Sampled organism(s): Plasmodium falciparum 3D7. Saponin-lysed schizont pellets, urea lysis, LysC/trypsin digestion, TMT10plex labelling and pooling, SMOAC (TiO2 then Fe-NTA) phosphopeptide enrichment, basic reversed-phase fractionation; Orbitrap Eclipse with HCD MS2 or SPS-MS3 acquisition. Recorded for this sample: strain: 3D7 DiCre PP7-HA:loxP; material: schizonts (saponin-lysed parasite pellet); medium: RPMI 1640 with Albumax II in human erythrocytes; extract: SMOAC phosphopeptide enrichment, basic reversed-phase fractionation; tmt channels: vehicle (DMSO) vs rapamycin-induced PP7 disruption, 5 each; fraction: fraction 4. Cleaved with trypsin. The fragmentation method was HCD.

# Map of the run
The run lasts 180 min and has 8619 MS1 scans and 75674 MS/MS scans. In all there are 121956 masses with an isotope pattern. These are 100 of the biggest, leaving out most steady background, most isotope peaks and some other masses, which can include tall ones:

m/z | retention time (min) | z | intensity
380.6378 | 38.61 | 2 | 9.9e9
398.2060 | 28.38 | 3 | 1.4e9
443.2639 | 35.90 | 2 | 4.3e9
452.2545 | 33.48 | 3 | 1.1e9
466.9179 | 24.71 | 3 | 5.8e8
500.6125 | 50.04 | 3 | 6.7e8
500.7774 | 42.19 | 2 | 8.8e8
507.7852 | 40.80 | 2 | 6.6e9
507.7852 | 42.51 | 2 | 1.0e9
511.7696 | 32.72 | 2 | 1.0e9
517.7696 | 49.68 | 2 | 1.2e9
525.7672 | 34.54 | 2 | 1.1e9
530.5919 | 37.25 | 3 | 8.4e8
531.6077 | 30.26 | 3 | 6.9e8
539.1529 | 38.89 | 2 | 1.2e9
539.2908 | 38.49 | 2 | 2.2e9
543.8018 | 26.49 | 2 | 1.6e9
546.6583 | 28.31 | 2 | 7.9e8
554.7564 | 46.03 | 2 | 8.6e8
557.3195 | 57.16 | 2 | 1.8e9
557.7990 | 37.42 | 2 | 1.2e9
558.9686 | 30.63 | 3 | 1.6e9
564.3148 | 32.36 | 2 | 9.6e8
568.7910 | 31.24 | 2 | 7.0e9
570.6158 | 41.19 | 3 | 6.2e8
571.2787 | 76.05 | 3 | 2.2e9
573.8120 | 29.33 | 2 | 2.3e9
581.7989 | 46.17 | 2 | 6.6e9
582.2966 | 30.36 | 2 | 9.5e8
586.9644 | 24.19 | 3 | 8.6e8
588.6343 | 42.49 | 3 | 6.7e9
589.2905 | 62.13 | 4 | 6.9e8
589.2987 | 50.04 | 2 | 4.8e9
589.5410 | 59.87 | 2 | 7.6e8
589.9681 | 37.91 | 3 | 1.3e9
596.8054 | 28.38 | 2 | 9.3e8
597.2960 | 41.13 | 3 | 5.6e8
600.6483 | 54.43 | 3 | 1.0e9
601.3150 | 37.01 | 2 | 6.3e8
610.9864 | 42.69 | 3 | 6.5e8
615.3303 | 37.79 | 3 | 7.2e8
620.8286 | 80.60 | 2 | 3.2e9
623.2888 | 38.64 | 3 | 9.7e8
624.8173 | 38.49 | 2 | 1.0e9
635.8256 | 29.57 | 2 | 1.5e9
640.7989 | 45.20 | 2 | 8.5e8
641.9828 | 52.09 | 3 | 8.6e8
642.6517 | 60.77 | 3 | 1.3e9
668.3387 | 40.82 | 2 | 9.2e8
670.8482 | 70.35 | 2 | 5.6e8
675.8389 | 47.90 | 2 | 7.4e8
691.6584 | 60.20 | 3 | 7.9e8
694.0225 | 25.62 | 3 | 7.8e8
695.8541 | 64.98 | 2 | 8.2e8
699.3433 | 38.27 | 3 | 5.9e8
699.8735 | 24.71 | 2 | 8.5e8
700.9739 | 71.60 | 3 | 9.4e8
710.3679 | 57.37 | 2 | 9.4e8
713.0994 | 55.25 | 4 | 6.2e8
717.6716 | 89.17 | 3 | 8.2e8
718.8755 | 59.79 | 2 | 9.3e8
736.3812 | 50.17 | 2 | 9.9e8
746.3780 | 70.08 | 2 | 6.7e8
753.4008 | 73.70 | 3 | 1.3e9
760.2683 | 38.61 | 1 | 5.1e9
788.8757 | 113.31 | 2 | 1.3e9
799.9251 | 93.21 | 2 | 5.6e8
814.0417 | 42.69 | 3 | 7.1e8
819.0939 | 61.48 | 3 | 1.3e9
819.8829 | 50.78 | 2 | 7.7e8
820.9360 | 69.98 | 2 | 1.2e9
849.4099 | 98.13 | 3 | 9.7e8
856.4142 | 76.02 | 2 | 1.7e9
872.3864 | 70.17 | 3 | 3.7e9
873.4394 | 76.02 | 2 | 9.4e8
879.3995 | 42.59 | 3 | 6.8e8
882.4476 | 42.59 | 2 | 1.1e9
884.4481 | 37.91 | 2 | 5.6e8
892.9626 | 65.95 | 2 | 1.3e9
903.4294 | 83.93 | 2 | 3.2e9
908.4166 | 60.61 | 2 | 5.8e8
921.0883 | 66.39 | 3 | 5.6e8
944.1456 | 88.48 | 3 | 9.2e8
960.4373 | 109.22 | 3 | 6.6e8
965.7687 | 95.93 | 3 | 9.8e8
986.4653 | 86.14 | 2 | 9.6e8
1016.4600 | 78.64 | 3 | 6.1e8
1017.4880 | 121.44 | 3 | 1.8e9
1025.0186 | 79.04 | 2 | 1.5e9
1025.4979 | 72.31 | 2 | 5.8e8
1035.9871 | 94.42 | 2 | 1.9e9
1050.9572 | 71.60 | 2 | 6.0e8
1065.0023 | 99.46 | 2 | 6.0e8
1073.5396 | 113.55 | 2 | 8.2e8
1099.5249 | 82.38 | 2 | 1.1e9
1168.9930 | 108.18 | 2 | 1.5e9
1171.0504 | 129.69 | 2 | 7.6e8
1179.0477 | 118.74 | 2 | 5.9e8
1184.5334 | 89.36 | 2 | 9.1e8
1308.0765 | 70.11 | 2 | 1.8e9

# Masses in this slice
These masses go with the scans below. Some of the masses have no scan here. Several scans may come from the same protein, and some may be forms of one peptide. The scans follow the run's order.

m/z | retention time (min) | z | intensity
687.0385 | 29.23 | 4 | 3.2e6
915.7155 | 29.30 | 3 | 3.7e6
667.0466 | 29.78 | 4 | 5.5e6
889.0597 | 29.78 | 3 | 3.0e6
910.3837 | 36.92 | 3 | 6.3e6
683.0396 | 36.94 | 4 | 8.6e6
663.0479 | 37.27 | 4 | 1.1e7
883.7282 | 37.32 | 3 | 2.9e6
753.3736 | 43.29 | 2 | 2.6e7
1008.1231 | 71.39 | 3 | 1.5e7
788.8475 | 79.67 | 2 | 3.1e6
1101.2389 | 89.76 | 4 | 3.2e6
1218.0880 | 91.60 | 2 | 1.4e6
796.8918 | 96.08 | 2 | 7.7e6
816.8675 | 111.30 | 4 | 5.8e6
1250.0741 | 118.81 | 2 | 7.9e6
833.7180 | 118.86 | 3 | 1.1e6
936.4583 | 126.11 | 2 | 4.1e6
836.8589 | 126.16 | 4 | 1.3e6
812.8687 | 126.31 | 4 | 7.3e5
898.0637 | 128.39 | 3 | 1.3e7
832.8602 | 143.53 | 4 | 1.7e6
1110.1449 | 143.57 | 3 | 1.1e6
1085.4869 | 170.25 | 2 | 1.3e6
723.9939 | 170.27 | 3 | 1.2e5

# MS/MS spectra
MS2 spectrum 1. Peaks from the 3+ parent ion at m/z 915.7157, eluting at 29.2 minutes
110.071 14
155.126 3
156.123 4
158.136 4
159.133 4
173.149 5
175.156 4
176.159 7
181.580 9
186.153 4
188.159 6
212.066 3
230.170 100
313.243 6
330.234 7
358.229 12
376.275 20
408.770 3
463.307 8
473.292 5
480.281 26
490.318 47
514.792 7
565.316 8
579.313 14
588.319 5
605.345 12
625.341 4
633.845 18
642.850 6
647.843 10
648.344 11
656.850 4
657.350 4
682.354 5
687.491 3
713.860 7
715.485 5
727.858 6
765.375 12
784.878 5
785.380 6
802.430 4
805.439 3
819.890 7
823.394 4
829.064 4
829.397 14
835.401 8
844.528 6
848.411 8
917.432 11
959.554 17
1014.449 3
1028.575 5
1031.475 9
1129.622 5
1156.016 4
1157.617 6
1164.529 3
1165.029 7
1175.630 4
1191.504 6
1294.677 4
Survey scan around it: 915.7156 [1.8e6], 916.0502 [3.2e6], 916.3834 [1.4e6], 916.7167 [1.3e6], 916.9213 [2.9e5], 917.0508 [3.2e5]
Fragment ions: 110.071 imm(H) | 230.170 tag ion | 330.234 a1 | 358.229 b1 | 376.275 y1 | 473.292 y2-NH3 | 480.281 b4++ | 490.318 y2 | 514.792 b5-H3PO4++ | 579.313 b6-H3PO4++ | 588.319 y3-NH3 | 605.345 y3 | 647.843 b7-H3PO4++ | 648.344 b7-H3PO4++ isotope | 687.491 a2 | 715.485 b2 | 727.858 b8-H3PO4++ | 765.375 y4 | 784.878 b9-H3PO4++ | 785.380 b9-H3PO4++ isotope | 844.528 b3 | 848.411 y5-CH4SO | 959.554 b4 | 1028.575 b5-H3PO4 | 1157.617 b6-H3PO4 | 1294.677 b7-H3PO4
Best match: (tmt)-QK(tmt)EDS(ph)EHC(cam)NS(ph)M(ox)C(cam)DNK(tmt)
Probability correct: 99%
Next best: none

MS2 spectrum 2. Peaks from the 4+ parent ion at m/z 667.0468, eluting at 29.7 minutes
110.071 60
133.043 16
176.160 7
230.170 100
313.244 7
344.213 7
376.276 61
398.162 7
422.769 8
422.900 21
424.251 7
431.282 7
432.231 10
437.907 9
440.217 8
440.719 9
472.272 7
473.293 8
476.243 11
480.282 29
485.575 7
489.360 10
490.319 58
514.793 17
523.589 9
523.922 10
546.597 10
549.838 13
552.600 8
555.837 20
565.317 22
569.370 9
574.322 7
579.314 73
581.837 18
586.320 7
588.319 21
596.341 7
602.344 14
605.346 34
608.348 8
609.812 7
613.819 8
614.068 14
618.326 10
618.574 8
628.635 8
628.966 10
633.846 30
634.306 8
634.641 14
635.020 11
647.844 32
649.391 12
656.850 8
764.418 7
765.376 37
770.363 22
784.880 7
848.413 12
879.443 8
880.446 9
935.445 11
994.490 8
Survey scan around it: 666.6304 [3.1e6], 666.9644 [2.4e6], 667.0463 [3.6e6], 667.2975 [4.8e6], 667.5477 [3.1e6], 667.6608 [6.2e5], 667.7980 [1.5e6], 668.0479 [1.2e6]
Against scan 1, this peptide measures about 79.97 Da lighter. The peaks in common include that scan's b4++, y1, y2, y3 and y4.
Fragment ions: 110.071 imm(H) | 133.043 imm(C(cam)) | 230.170 tag ion | 376.276 y1 | 422.769 b3++ | 473.293 y2-NH3 | 480.282 b4++ | 490.319 y2 | 514.793 b5-H3PO4++ | 579.314 b6-H3PO4++ | 588.319 y3-NH3 | 605.346 y3 | 647.844 b7-H3PO4++ | 765.376 y4 | 784.880 b9-H3PO4++ | 848.413 y5-CH4SO | 935.445 y6-CH4SO
Best match: (tmt)-QK(tmt)EDS(ph)EHC(cam)NSM(ox)C(cam)DNK(tmt)
Probability correct: 99%
Next best: none

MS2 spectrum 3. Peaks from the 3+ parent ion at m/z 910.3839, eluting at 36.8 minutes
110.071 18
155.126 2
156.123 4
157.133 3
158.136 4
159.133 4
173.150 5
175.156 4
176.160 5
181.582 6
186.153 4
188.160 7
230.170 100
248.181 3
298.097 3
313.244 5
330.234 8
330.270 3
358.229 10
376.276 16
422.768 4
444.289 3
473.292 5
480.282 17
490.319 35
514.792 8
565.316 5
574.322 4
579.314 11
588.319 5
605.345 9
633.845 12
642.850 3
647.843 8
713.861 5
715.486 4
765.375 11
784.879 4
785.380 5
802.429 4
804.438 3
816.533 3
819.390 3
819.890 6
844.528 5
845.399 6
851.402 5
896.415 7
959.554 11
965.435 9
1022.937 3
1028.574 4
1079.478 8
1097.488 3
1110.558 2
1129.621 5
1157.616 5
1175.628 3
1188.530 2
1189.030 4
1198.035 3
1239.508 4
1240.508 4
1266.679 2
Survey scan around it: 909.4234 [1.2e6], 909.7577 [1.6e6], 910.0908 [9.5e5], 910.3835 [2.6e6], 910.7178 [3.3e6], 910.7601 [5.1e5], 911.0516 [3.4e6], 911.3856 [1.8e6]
Against scan 1, the neutral mass is about 16.00 Da lighter. The peaks in common include scan 1's b2, b3, b4, b4++, y1, y2, y3 and y4.
Fragment ions: 110.071 imm(H) | 230.170 tag ion | 298.097 int HC(cam) | 330.234 a1 | 358.229 b1 | 376.276 y1 | 422.768 b3++ | 473.292 y2-NH3 | 480.282 b4++ | 490.319 y2 | 514.792 b5-H3PO4++ | 579.314 b6-H3PO4++ | 588.319 y3-NH3 | 605.345 y3 | 647.843 b7-H3PO4++ | 715.486 b2 | 765.375 y4 | 784.879 b9-H3PO4++ | 785.380 b9-H3PO4++ isotope | 816.533 a3 | 844.528 b3 | 896.415 y5 | 959.554 b4 | 965.435 y6-H3PO4 | 1028.574 b5-H3PO4 | 1079.478 y7-H3PO4 | 1157.616 b6-H3PO4 | 1239.508 y8-H3PO4 | 1240.508 y8-H3PO4 isotope
Best match: (tmt)-QK(tmt)EDS(ph)EHC(cam)NS(ph)MC(cam)DNK(tmt)
Probability correct: 99%
Next best: none

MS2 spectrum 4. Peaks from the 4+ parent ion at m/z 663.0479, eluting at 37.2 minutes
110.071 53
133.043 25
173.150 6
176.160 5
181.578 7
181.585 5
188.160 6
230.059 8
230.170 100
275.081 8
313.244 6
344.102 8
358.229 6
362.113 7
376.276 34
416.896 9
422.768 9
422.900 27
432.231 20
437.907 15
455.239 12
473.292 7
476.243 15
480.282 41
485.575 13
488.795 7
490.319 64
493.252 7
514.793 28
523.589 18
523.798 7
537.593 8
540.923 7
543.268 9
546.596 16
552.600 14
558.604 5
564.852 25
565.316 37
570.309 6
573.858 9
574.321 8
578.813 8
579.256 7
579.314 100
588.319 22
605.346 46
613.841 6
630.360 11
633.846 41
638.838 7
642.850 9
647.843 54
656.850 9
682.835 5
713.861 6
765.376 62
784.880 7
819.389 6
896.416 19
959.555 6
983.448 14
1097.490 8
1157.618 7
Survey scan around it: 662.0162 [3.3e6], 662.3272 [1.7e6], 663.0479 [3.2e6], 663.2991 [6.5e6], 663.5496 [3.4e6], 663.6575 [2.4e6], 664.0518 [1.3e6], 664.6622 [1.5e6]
Relative to scan 3, this peptide measures about 79.97 Da lighter. The peaks in common include scan 3's b3++, b4, b4++, y1, y2, y3, y4 and y5.
Fragment ions: 110.071 imm(H) | 133.043 imm(C(cam)) | 230.170 tag ion | 275.081 int C(cam)N | 344.102 int C(cam)NS-H2O | 358.229 b1 | 362.113 int C(cam)NS | 376.276 y1 | 422.768 b3++ | 473.292 y2-NH3 | 480.282 b4++ | 490.319 y2 | 514.793 b5-H3PO4++ | 579.314 b6-H3PO4++ | 588.319 y3-NH3 | 605.346 y3 | 647.843 b7-H3PO4++ | 765.376 y4 | 784.880 b9-H3PO4++ | 896.416 y5 | 959.555 b4 | 983.448 y6 | 1097.490 y7 | 1157.618 b6-H3PO4
Best match: (tmt)-QK(tmt)EDS(ph)EHC(cam)NSMC(cam)DNK(tmt)
Probability correct: 99%
Next best: none

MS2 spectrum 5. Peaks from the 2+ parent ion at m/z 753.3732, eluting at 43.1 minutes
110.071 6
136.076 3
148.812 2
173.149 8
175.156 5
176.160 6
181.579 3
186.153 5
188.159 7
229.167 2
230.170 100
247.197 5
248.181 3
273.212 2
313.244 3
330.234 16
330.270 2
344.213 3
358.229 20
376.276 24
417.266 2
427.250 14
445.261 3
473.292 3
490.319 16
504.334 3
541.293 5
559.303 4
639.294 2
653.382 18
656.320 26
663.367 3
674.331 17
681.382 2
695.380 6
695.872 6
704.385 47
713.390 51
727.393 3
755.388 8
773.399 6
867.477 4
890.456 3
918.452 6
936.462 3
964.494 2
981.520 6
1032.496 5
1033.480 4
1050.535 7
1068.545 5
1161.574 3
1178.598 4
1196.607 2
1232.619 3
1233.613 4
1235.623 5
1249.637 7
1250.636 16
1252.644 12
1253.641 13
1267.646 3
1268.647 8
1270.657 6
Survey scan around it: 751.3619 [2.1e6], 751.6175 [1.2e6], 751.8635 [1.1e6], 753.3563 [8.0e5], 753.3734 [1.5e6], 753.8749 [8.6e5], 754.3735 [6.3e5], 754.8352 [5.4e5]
Fragment ions: 136.076 imm(Y) | 230.170 tag ion | 330.234 a1 | 358.229 b1 | 376.276 y1 | 427.250 b2-H3PO4 | 473.292 y2-NH3 | 490.319 y2 | 541.293 b3-H3PO4 | 653.382 y3 | 656.320 b4-H3PO4 | 704.385 precursor-H3PO4++ | 755.388 b5-H3PO4 | 867.477 y5 | 918.452 b6-H3PO4 | 964.494 y6-NH3 | 981.520 y6 | 1032.496 b7-H3PO4 | 1050.535 y7-H3PO4
Best match: (tmt)-QS(ph)NDVYNK(tmt)
Probability correct: 99%
Next best: none

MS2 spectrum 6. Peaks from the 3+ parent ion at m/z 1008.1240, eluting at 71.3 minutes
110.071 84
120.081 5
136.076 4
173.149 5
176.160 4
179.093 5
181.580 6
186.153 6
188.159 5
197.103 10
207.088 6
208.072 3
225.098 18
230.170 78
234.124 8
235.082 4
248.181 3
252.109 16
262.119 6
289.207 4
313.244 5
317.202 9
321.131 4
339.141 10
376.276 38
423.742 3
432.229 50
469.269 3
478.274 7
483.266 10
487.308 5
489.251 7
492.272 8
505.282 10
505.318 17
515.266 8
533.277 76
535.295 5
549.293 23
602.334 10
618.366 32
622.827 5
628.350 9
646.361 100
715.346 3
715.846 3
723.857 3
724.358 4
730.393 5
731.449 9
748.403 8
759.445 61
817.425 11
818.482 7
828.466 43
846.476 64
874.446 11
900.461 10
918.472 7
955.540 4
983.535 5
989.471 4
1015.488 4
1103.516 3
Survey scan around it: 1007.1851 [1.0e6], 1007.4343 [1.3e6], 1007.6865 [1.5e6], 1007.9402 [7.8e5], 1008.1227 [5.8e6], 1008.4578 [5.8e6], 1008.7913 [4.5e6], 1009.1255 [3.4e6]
Fragment ions: 110.071 imm(H) | 120.081 imm(F) | 197.103 int SH-CO | 207.088 int SH-H2O | 225.098 int SH | 230.170 tag ion | 234.124 int NF-CO | 252.109 int HN | 262.119 int NF | 289.207 a1 | 317.202 b1 | 321.131 int SHN-H2O | 339.141 int SHN | 376.276 y1 | 432.229 b2 | 483.266 b7-H2O++ | 487.308 y2-H2O | 492.272 b7++ | 505.282 a3 | 505.318 y2 | 515.266 b3-H2O | 533.277 b3 | 549.293 b8++ | 602.334 y3-NH3 | 618.366 a4 | 622.827 b9++ | 628.350 b4-H2O | 646.361 b4 | 715.346 b11-NH3++ | 715.846 b11-NH3++ isotope | 723.857 b11++ | 724.358 b11++ isotope | 730.393 y4-H2O | 731.449 a5 | 748.403 y4 | 759.445 b5 | 817.425 y5-H3PO4 | 818.482 a6 | 828.466 b6-H2O | 846.476 b6 | 918.472 y6-H3PO4 | 955.540 a7 | 983.535 b7
Best match: (tmt)-SDTIISHNFSDTTENDTS(ph)ENEK(tmt)
Probability correct: 90%
Next best: (tmt)-SDTIISHNFSDTTENDT(ph)SENEK(tmt) - 10%
The peaks do not settle the modification site.

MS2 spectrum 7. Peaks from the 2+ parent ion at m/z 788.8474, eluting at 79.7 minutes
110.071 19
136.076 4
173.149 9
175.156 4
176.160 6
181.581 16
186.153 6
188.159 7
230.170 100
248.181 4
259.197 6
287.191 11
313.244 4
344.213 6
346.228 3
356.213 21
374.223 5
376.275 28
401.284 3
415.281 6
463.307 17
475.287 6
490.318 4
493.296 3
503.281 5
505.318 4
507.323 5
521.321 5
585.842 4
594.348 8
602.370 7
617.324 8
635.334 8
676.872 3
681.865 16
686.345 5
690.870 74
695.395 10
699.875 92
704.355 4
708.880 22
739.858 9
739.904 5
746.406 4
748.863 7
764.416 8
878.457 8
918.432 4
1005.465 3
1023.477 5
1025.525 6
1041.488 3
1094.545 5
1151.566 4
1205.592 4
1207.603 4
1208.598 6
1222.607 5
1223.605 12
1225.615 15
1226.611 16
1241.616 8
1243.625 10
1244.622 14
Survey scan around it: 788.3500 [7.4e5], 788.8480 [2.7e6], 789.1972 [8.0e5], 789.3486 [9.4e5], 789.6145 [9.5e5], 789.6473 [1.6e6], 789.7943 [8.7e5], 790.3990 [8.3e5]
Fragment ions: 230.170 tag ion | 259.197 a1 | 287.191 b1 | 356.213 b2-H3PO4 | 376.275 y1 | 463.307 y2 | 503.281 b3-H3PO4 | 594.348 y3 | 617.324 b4-H3PO4 | 695.395 y4 | 739.858 precursor-H3PO4++ | 764.416 y5-H3PO4 | 878.457 y6-H3PO4 | 1025.525 y7-H3PO4
Best match: (tmt)-GS(ph)FNS(ph)TMSK(tmt)
Probability correct: 80%
Next best: (tmt)-GS(ph)FNST(ph)MSK(tmt) - 20%
The peaks do not settle the modification site.

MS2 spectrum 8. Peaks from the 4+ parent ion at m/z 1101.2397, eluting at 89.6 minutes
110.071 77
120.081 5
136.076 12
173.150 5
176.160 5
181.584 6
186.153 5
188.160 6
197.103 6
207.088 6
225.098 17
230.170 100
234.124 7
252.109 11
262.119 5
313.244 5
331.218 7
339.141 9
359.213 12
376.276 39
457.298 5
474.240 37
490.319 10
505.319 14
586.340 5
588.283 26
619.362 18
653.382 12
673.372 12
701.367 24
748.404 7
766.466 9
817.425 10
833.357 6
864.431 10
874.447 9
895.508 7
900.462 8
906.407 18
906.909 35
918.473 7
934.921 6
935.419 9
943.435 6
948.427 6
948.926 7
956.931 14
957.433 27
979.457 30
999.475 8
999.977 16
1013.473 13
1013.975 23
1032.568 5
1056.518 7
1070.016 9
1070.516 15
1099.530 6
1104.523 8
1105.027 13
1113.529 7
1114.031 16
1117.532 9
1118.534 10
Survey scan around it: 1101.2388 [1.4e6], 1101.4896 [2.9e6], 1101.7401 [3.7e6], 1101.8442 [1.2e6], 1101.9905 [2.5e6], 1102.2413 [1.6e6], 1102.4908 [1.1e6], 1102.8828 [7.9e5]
Compared with scan 6, this peptide measures about 1379.58 Da heavier. Recurring here: that scan's y1, y2 and y4.
Fragment ions: 110.071 imm(H) | 120.081 imm(F) | 136.076 imm(Y) | 197.103 int SH-CO | 207.088 int SH-H2O | 225.098 int SH | 230.170 tag ion | 234.124 int NF-CO | 252.109 int HN | 262.119 int NF | 331.218 a1 | 339.141 int SHN | 359.213 b1 | 376.276 y1 | 474.240 b2 | 505.319 y2 | 588.283 b3 | 619.362 y3 | 673.372 a4 | 701.367 b4 | 748.404 y4 | 817.425 y5-H3PO4 | 864.431 b5 | 906.407 b13++ | 906.909 b13++ isotope | 918.473 y6-H3PO4 | 956.931 b14++ | 957.433 b14++ isotope | 979.457 b6 | 1013.473 b15++ | 1013.975 b15++ isotope | 1070.016 b16++ | 1070.516 b16++ isotope | 1104.523 b17-H2O++ | 1105.027 b17-NH3++ | 1113.529 b17++ | 1114.031 b17++ isotope
Best match: (tmt)-EDNLYDC(cam)SNIRSDTIISHNFSDTTENDTS(ph)ENEK(tmt)
Probability correct: 80%
Next best: (tmt)-EDNLYDC(cam)SNIRSDTIISHNFSDTTENDT(ph)SENEK(tmt) - 10%
The peaks do not settle the modification site.

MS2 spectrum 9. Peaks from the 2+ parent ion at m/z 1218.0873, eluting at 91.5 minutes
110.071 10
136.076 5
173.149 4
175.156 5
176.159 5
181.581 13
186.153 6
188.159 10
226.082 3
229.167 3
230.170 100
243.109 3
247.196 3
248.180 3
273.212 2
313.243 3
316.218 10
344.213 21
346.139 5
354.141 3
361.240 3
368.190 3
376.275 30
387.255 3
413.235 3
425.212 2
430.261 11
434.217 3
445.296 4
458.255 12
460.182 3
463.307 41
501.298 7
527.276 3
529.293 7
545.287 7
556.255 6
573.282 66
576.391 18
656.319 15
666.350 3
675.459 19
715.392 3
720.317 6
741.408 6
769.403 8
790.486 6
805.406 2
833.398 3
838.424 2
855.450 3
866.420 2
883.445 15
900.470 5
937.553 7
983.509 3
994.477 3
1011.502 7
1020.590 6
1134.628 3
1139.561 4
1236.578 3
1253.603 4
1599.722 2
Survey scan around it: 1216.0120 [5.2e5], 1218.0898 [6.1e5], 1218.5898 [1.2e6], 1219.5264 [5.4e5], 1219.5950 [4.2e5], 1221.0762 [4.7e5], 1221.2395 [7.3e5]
Fragment ions: 230.170 tag ion | 243.109 int NQ | 316.218 a1 | 344.213 b1 | 376.275 y1 | 430.261 a2 | 445.296 y2-H2O | 458.255 b2 | 463.307 y2 | 545.287 a3 | 556.255 b3-NH3 | 573.282 b3 | 576.391 y3 | 656.319 b4-CH4SO | 675.459 y4 | 720.317 b4 | 769.403 b5-CH4SO | 790.486 y5 | 805.406 a5 | 833.398 b5 | 883.445 b6-CH4SO | 937.553 y6 | 1011.502 b7-CH4SO | 1020.590 y7-H3PO4 | 1134.628 y8-H3PO4 | 1139.561 b8-CH4SO | 1253.603 b9-CH4SO
Best match: (tmt)-NNDM(ox)LNQQNT(ph)FDVISK(tmt)
Probability correct: 99%
Next best: none

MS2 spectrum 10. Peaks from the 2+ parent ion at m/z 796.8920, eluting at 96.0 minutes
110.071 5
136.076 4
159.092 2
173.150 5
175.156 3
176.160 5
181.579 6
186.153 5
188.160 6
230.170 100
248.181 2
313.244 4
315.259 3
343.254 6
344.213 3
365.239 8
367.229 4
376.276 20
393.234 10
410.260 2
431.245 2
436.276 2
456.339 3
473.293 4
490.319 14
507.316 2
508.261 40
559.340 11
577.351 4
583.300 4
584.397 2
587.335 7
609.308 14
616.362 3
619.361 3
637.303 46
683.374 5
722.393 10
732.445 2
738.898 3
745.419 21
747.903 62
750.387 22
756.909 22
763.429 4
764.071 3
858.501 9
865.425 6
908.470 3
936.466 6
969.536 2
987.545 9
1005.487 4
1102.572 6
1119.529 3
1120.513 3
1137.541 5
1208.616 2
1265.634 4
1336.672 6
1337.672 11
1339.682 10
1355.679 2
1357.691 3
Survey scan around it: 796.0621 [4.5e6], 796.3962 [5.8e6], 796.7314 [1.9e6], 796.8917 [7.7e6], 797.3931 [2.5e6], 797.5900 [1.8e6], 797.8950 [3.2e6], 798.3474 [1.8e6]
Fragment ions: 136.076 imm(Y) | 159.092 imm(W) | 230.170 tag ion | 365.239 a1 | 376.276 y1 | 393.234 b1 | 473.293 y2-NH3 | 490.319 y2 | 508.261 b2 | 559.340 y3-H3PO4 | 609.308 a3 | 637.303 b3 | 722.393 a4 | 745.419 y4-H3PO4 | 747.903 precursor-H3PO4++ | 750.387 b4 | 858.501 y5-H3PO4 | 908.470 a5 | 936.466 b5 | 987.545 y6-H3PO4 | 1005.487 b6-H3PO4 | 1102.572 y7-H3PO4 | 1119.529 b7-H3PO4
Best match: (tmt)-YDEIWS(ph)NK(tmt)
Probability correct: 99%
Next best: none

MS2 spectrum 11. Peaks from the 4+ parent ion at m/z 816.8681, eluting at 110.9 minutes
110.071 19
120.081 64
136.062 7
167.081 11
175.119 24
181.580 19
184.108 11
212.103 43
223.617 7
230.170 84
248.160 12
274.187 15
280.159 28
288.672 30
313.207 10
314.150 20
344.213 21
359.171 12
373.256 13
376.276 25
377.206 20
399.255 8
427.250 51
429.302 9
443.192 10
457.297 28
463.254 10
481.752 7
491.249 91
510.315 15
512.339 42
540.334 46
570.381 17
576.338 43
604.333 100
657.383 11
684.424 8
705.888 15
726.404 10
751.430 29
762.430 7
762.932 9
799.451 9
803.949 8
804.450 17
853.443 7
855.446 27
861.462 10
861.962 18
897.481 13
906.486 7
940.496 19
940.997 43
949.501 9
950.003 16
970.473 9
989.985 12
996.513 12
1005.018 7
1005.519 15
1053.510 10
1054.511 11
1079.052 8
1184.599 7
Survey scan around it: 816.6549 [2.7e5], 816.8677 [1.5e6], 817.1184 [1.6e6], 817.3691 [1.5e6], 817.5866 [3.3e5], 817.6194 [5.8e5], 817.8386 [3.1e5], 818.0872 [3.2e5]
Fragment ions: 110.071 imm(H) | 120.081 imm(F) | 175.119 y1 | 230.170 tag ion | 274.187 y2 | 359.171 int PNF | 373.256 y3 | 377.206 b1 | 427.250 b2-CH4SO | 463.254 a2 | 491.249 b2 | 510.315 y4 | 540.334 b3-CH4SO | 576.338 a3 | 604.333 b3 | 657.383 y5 | 726.404 y6-H3PO4 | 751.430 b5-CH4SO | 855.446 y7-H3PO4 | 970.473 y8-H3PO4
Best match: (tmt)-M(ox)NIPNFES(ph)ADT(ph)LK(tmt)TDES(ph)FHVVR
Probability correct: 40%
Next best: (tmt)-M(ox)NIPNFES(ph)ADTLK(tmt)T(ph)DES(ph)FHVVR - 35%; (tmt)-M(ox)NIPNFESADT(ph)LK(tmt)T(ph)DES(ph)FHVVR - 20%
The peaks do not settle the modification site.

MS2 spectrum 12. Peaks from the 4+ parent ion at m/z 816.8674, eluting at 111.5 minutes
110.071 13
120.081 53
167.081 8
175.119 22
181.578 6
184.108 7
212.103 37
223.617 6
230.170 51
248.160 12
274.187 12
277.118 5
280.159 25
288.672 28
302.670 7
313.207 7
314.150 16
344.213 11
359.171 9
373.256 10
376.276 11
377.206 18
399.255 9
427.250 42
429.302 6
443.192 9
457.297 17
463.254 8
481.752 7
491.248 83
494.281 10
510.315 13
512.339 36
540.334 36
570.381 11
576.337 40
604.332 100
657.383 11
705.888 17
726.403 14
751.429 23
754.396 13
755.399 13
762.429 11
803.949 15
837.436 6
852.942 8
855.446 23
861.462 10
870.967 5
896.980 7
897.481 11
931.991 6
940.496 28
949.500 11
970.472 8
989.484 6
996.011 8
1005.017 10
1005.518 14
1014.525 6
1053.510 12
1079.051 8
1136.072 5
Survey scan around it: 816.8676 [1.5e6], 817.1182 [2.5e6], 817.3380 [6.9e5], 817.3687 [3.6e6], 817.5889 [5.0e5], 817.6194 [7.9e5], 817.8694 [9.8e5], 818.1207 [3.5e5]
Fragment ions: 110.071 imm(H) | 120.081 imm(F) | 175.119 y1 | 230.170 tag ion | 274.187 y2 | 359.171 int PNF | 373.256 y3 | 377.206 b1 | 427.250 b2-CH4SO | 463.254 a2 | 491.248 b2 | 510.315 y4 | 540.334 b3-CH4SO | 576.337 a3 | 604.332 b3 | 657.383 y5 | 726.403 y6-H3PO4 | 751.429 b5-CH4SO | 855.446 y7-H3PO4 | 970.472 y8-H3PO4
Best match: (tmt)-M(ox)NIPNFES(ph)ADT(ph)LK(tmt)TDES(ph)FHVVR
Probability correct: 40%
Next best: (tmt)-M(ox)NIPNFES(ph)ADTLK(tmt)T(ph)DES(ph)FHVVR - 35%; (tmt)-M(ox)NIPNFESADT(ph)LK(tmt)T(ph)DES(ph)FHVVR - 20%
The peaks do not settle the modification site.

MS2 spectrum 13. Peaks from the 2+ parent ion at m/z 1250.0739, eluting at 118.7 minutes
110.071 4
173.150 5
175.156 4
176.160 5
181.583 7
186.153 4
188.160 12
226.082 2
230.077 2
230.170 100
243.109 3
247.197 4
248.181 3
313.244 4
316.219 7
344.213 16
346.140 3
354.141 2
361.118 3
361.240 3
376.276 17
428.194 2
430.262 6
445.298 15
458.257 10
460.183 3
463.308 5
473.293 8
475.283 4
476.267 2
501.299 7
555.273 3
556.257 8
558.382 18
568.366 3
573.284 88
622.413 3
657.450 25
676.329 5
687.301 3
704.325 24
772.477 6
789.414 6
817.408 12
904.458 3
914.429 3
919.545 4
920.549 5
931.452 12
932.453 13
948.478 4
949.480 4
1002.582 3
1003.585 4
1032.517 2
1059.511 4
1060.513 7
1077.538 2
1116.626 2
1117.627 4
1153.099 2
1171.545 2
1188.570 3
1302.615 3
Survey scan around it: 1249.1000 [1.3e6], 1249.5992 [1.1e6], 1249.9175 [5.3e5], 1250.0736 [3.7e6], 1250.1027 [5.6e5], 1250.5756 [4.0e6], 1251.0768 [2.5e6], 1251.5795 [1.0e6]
Relative to scan 9, this peptide measures about 63.97 Da heavier. The peaks in common include that scan's b1, b2, b3 and y1.
Fragment ions: 230.077 int ND | 230.170 tag ion | 243.109 int NQ | 316.219 a1 | 344.213 b1 | 361.118 int NDM | 376.276 y1 | 430.262 a2 | 445.298 y2-H3PO4 | 458.257 b2 | 555.273 b3-H2O | 556.257 b3-NH3 | 558.382 y3-H3PO4 | 573.284 b3 | 657.450 y4-H3PO4 | 676.329 a4 | 687.301 b4-NH3 | 704.325 b4 | 772.477 y5-H3PO4 | 789.414 a5 | 817.408 b5 | 914.429 b6-NH3 | 919.545 y6-H3PO4 | 920.549 y6-H3PO4 isotope | 931.452 b6 | 932.453 b6 isotope | 1059.511 b7
Best match: (tmt)-NNDMLNQQNT(ph)FDVIS(ph)K(tmt)
Probability correct: 99%
Next best: none

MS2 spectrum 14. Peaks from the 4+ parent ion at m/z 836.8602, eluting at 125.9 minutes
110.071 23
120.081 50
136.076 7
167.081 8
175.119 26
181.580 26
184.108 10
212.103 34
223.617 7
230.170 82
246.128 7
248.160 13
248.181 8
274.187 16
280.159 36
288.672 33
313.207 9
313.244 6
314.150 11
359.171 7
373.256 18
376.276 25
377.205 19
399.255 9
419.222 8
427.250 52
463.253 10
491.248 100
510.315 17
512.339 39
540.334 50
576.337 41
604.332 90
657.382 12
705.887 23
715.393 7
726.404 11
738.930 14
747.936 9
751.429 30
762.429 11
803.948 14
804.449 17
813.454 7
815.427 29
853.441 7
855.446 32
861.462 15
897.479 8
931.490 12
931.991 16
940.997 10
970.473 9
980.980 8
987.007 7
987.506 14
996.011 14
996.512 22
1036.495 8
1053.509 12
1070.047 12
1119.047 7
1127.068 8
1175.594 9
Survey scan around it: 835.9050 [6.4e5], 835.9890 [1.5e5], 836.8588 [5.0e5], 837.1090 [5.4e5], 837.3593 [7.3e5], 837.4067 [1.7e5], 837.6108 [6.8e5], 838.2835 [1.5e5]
Fragment ions: 110.071 imm(H) | 120.081 imm(F) | 175.119 y1 | 230.170 tag ion | 274.187 y2 | 359.171 int PNF | 373.256 y3 | 377.205 b1 | 427.250 b2-CH4SO | 463.253 a2 | 491.248 b2 | 510.315 y4 | 540.334 b3-CH4SO | 576.337 a3 | 604.332 b3 | 657.382 y5 | 726.404 y6-H3PO4 | 751.429 b5-CH4SO | 815.427 b5 | 855.446 y7-H3PO4 | 970.473 y8-H3PO4
Best match: (tmt)-M(ox)NIPNFES(ph)ADT(ph)LK(tmt)T(ph)DES(ph)FHVVR
Probability correct: 90%
Next best: none

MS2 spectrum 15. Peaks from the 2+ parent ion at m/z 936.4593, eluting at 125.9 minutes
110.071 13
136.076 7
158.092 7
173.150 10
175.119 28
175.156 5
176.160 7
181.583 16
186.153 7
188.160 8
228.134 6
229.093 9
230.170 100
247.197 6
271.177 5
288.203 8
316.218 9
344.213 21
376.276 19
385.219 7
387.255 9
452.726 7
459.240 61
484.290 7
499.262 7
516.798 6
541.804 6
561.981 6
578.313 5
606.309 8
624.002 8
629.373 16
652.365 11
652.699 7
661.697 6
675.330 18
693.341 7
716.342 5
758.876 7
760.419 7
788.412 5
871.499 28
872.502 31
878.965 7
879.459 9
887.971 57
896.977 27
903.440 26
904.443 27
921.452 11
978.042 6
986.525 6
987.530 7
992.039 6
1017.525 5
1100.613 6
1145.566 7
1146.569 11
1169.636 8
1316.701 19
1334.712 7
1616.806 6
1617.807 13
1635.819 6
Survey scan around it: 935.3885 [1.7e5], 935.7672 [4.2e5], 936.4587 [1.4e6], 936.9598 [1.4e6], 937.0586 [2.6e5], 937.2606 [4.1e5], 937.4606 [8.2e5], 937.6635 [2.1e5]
Fragment ions: 158.092 y1-NH3 | 175.119 y1 | 230.170 tag ion | 271.177 y2-NH3 | 288.203 y2 | 316.218 a1 | 344.213 b1 | 385.219 y3-NH3 | 459.240 b2 | 499.262 y4-NH3 | 578.313 a3 | 606.309 b3 | 629.373 y5 | 675.330 b4-H3PO4 | 788.412 b5-H3PO4 | 871.499 y7 | 903.440 b6-H3PO4 | 904.443 b6-H3PO4 isotope | 986.525 y8 | 987.530 y8 isotope | 1145.566 b8-H3PO4
Best match: (tmt)-NDFS(ph)IDIELNNIR
Probability correct: 99%
Next best: none

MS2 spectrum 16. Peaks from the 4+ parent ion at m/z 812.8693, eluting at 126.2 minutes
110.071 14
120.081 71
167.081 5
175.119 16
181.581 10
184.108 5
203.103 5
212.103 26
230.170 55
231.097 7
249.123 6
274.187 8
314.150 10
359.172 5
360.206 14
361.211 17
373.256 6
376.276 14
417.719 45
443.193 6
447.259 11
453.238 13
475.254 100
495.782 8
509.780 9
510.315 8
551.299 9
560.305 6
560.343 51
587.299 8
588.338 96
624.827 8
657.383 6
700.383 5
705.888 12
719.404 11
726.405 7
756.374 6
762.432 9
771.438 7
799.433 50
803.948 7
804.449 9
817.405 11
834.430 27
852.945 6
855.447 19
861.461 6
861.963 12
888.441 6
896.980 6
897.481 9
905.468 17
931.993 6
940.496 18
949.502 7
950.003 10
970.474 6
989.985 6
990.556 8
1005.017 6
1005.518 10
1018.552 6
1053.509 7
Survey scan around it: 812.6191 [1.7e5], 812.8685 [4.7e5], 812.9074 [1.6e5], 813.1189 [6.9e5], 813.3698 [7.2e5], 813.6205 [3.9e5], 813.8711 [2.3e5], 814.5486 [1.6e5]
Relative to scan 14, this peptide measures about 95.96 Da lighter. Shared peaks include scan 14's y1, y2, y3, y4 and y5.
Fragment ions: 110.071 imm(H) | 120.081 imm(F) | 175.119 y1 | 184.108 int PN-CO | 212.103 int PN | 230.170 tag ion | 274.187 y2 | 359.172 int PNF | 361.211 b1 | 373.256 y3 | 447.259 a2 | 475.254 b2 | 510.315 y4 | 560.343 a3 | 588.338 b3 | 657.383 y5 | 726.405 y6-H3PO4 | 771.438 y11-H3PO4++ | 799.433 b5 | 855.447 y7-H3PO4 | 970.474 y8-H3PO4
Best match: (tmt)-MNIPNFES(ph)ADT(ph)LK(tmt)TDES(ph)FHVVR
Probability correct: 75%
Next best: (tmt)-MNIPNFES(ph)ADTLK(tmt)T(ph)DES(ph)FHVVR - 15%; (tmt)-MNIPNFESADT(ph)LK(tmt)T(ph)DES(ph)FHVVR - 10%
The peaks do not settle the modification site.

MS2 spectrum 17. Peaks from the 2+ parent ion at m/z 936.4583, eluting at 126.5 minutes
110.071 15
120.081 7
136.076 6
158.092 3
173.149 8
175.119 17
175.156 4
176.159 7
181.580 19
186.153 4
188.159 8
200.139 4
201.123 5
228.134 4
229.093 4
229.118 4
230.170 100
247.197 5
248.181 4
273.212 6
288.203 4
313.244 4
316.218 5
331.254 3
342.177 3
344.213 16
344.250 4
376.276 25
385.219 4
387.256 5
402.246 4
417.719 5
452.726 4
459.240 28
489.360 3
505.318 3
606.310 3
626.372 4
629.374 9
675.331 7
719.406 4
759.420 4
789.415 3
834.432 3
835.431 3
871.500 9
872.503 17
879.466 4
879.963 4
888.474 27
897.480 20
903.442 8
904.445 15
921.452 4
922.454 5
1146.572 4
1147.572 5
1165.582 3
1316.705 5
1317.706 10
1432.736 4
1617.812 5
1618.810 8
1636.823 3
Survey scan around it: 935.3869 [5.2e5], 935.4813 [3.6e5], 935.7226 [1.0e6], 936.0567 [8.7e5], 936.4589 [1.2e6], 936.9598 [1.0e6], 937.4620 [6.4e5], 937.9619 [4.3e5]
Same precursor as scan 15. The peaks in common include that scan's b1, b2, b3, y1, y2, y5 and y7.
Fragment ions: 120.081 imm(F) | 158.092 y1-NH3 | 175.119 y1 | 230.170 tag ion | 288.203 y2 | 316.218 a1 | 342.177 int LNN | 344.213 b1 | 385.219 y3-NH3 | 402.246 y3 | 459.240 b2 | 606.310 b3 | 629.374 y5 | 675.331 b4-H3PO4 | 871.500 y7 | 903.442 b6-H3PO4
Best match: (tmt)-NDFS(ph)IDIELNNIR
Probability correct: 99%
Next best: none

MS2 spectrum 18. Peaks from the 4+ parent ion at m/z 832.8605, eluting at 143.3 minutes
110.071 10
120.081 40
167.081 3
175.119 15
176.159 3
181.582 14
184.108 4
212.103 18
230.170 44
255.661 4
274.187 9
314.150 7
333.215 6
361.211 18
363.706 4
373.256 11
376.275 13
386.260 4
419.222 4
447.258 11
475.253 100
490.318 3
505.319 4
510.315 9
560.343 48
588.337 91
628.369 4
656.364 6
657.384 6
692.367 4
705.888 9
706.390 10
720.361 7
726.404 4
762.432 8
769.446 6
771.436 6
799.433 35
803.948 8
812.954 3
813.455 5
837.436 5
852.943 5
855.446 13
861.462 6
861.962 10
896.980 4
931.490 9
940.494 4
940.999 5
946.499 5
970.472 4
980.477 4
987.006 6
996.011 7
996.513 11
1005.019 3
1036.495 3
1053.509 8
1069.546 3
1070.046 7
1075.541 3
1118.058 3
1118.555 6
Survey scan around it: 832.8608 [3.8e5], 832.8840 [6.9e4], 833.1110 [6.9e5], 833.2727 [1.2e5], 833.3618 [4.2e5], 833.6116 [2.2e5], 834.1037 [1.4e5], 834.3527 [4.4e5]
Compared with scan 14, the neutral mass is about 16.00 Da lighter. The peaks in common include scan 14's y1, y2, y3, y4 and y5. Moved by the same mass: scan 14's b1 to 361.211, b2 to 475.253, b3 to 588.337, b5 to 799.433.
Fragment ions: 110.071 imm(H) | 120.081 imm(F) | 175.119 y1 | 184.108 int PN-CO | 212.103 int PN | 230.170 tag ion | 255.661 y4++ | 274.187 y2 | 333.215 a1 | 361.211 b1 | 363.706 y6-H3PO4++ | 373.256 y3 | 447.258 a2 | 475.253 b2 | 510.315 y4 | 560.343 a3 | 588.337 b3 | 657.384 y5 | 726.404 y6-H3PO4 | 771.436 a5 | 799.433 b5 | 855.446 y7-H3PO4 | 946.499 b6 | 970.472 y8-H3PO4 | 1075.541 b7
Best match: (tmt)-MNIPNFES(ph)ADT(ph)LK(tmt)T(ph)DES(ph)FHVVR
Probability correct: 95%
Next best: none

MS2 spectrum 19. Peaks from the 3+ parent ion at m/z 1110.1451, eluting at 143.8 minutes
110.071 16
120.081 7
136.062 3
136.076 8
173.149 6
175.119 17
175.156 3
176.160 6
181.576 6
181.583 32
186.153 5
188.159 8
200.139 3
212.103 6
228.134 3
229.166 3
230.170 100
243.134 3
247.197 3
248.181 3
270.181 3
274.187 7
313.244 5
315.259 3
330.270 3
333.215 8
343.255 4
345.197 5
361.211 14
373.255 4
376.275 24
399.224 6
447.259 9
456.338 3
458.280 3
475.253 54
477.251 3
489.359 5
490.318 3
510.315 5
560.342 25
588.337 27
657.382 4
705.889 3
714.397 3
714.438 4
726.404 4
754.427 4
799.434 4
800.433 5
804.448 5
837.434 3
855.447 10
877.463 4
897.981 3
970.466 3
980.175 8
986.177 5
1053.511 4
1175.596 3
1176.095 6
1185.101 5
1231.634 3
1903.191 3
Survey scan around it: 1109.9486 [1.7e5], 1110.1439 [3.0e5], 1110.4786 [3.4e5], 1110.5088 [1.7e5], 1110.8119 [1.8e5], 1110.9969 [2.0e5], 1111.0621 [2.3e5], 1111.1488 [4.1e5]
The same neutral mass as scan 18, in a different charge state. Recurring here: scan 18's b2, b3, b5, y1, y2, y3, y4 and y5.
Fragment ions: 110.071 imm(H) | 120.081 imm(F) | 175.119 y1 | 230.170 tag ion | 274.187 y2 | 333.215 a1 | 361.211 b1 | 373.255 y3 | 447.259 a2 | 475.253 b2 | 510.315 y4 | 560.342 a3 | 588.337 b3 | 657.382 y5 | 726.404 y6-H3PO4 | 799.434 b5 | 855.447 y7-H3PO4 | 970.466 y8-H3PO4
Best match: (tmt)-MNIPNFES(ph)ADT(ph)LK(tmt)T(ph)DES(ph)FHVVR
Probability correct: 85%
Next best: none

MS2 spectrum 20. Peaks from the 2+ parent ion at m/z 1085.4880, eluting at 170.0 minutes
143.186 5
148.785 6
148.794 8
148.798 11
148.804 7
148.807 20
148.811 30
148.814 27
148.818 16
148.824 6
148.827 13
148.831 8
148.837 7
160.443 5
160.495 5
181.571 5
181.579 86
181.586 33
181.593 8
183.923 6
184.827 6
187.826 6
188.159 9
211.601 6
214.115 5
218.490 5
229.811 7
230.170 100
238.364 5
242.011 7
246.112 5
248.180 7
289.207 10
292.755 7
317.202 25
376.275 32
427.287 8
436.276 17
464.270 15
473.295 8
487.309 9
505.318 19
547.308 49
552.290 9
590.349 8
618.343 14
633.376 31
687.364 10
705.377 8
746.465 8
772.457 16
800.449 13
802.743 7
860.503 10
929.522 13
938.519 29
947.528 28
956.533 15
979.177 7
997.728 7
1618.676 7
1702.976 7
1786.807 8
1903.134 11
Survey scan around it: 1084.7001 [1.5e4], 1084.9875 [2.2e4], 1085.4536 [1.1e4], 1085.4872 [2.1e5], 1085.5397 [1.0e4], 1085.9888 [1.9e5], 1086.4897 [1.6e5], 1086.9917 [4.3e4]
Fragment ions: 230.170 tag ion | 289.207 a1 | 317.202 b1 | 376.275 y1 | 436.276 a2 | 464.270 b2 | 487.309 y2-H2O | 505.318 y2 | 547.308 b3-H3PO4 | 618.343 b4-H3PO4 | 633.376 y3 | 746.465 y4 | 860.503 y5 | 929.522 y6-H3PO4
Best match: (tmt)-SFT(ph)AS(ph)LFS(ph)NIQEK(tmt)
Probability correct: 85%
Next best: none

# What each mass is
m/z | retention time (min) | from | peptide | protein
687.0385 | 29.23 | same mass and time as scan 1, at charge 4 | (tmt)-QK(tmt)EDS(ph)EHC(cam)NS(ph)M(ox)C(cam)DNK(tmt) | Protein phosphatase PPM12, putative (Q8IC22)
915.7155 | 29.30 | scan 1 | (tmt)-QK(tmt)EDS(ph)EHC(cam)NS(ph)M(ox)C(cam)DNK(tmt) | Protein phosphatase PPM12, putative (Q8IC22)
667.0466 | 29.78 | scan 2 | (tmt)-QK(tmt)EDS(ph)EHC(cam)NSM(ox)C(cam)DNK(tmt) | Protein phosphatase PPM12, putative (Q8IC22)
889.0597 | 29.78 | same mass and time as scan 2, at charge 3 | (tmt)-QK(tmt)EDS(ph)EHC(cam)NSM(ox)C(cam)DNK(tmt) | Protein phosphatase PPM12, putative (Q8IC22)
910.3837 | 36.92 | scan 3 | (tmt)-QK(tmt)EDS(ph)EHC(cam)NS(ph)MC(cam)DNK(tmt) | Protein phosphatase PPM12, putative (Q8IC22)
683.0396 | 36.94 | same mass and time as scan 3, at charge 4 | (tmt)-QK(tmt)EDS(ph)EHC(cam)NS(ph)MC(cam)DNK(tmt) | Protein phosphatase PPM12, putative (Q8IC22)
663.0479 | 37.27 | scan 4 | (tmt)-QK(tmt)EDS(ph)EHC(cam)NSMC(cam)DNK(tmt) | Protein phosphatase PPM12, putative (Q8IC22)
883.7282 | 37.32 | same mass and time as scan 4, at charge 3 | (tmt)-QK(tmt)EDS(ph)EHC(cam)NSMC(cam)DNK(tmt) | Protein phosphatase PPM12, putative (Q8IC22)
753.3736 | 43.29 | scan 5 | (tmt)-QS(ph)NDVYNK(tmt) | Protein phosphatase PPM12, putative (Q8IC22)
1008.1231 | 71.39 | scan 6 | (tmt)-SDTIISHNFSDTTENDTS(ph)ENEK(tmt) (site uncertain) | Protein phosphatase PPM12, putative (Q8IC22)
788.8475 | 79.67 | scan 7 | (tmt)-GS(ph)FNS(ph)TMSK(tmt) (site uncertain) | Protein phosphatase PPM12, putative (Q8IC22)
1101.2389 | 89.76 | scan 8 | (tmt)-EDNLYDC(cam)SNIRSDTIISHNFSDTTENDTS(ph)ENEK(tmt) (site uncertain) | Protein phosphatase PPM12, putative (Q8IC22)
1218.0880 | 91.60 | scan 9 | (tmt)-NNDM(ox)LNQQNT(ph)FDVISK(tmt) | Protein phosphatase PPM12, putative (Q8IC22)
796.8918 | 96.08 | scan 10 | (tmt)-YDEIWS(ph)NK(tmt) | Protein phosphatase PPM12, putative (Q8IC22)
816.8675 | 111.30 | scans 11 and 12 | (tmt)-M(ox)NIPNFES(ph)ADT(ph)LK(tmt)TDES(ph)FHVVR (site uncertain) | Protein phosphatase PPM12, putative (Q8IC22)
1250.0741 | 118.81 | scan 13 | (tmt)-NNDMLNQQNT(ph)FDVIS(ph)K(tmt) | Protein phosphatase PPM12, putative (Q8IC22)
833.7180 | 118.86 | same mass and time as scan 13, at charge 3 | (tmt)-NNDMLNQQNT(ph)FDVIS(ph)K(tmt) | Protein phosphatase PPM12, putative (Q8IC22)
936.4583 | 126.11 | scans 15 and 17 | (tmt)-NDFS(ph)IDIELNNIR | Protein phosphatase PPM12, putative (Q8IC22)
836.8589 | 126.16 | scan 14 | (tmt)-M(ox)NIPNFES(ph)ADT(ph)LK(tmt)T(ph)DES(ph)FHVVR | Protein phosphatase PPM12, putative (Q8IC22)
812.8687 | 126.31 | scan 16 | (tmt)-MNIPNFES(ph)ADT(ph)LK(tmt)TDES(ph)FHVVR (site uncertain) | Protein phosphatase PPM12, putative (Q8IC22)
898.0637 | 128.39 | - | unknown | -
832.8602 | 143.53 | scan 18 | (tmt)-MNIPNFES(ph)ADT(ph)LK(tmt)T(ph)DES(ph)FHVVR | Protein phosphatase PPM12, putative (Q8IC22)
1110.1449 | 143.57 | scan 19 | (tmt)-MNIPNFES(ph)ADT(ph)LK(tmt)T(ph)DES(ph)FHVVR | Protein phosphatase PPM12, putative (Q8IC22)
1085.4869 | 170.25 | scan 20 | (tmt)-SFT(ph)AS(ph)LFS(ph)NIQEK(tmt) | Protein phosphatase PPM12, putative (Q8IC22)
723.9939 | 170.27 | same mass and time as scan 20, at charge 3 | (tmt)-SFT(ph)AS(ph)LFS(ph)NIQEK(tmt) | Protein phosphatase PPM12, putative (Q8IC22)

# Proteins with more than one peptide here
- Scans 1, 2, 3, 4, 5, 6, 7, 8, 9, 10, 11, 12, 13, 14, 15, 16, 17, 18, 19 and 20: 10 peptides of Protein phosphatase PPM12, putative (PF3D7_0704800, Q8IC22). These scans cover residues 595-627, 668-675, 909-916, 1000-1008, 1054-1068, 1073-1094, 1109-1124, 1130-1142 and 1225-1237 of its 1297 residues.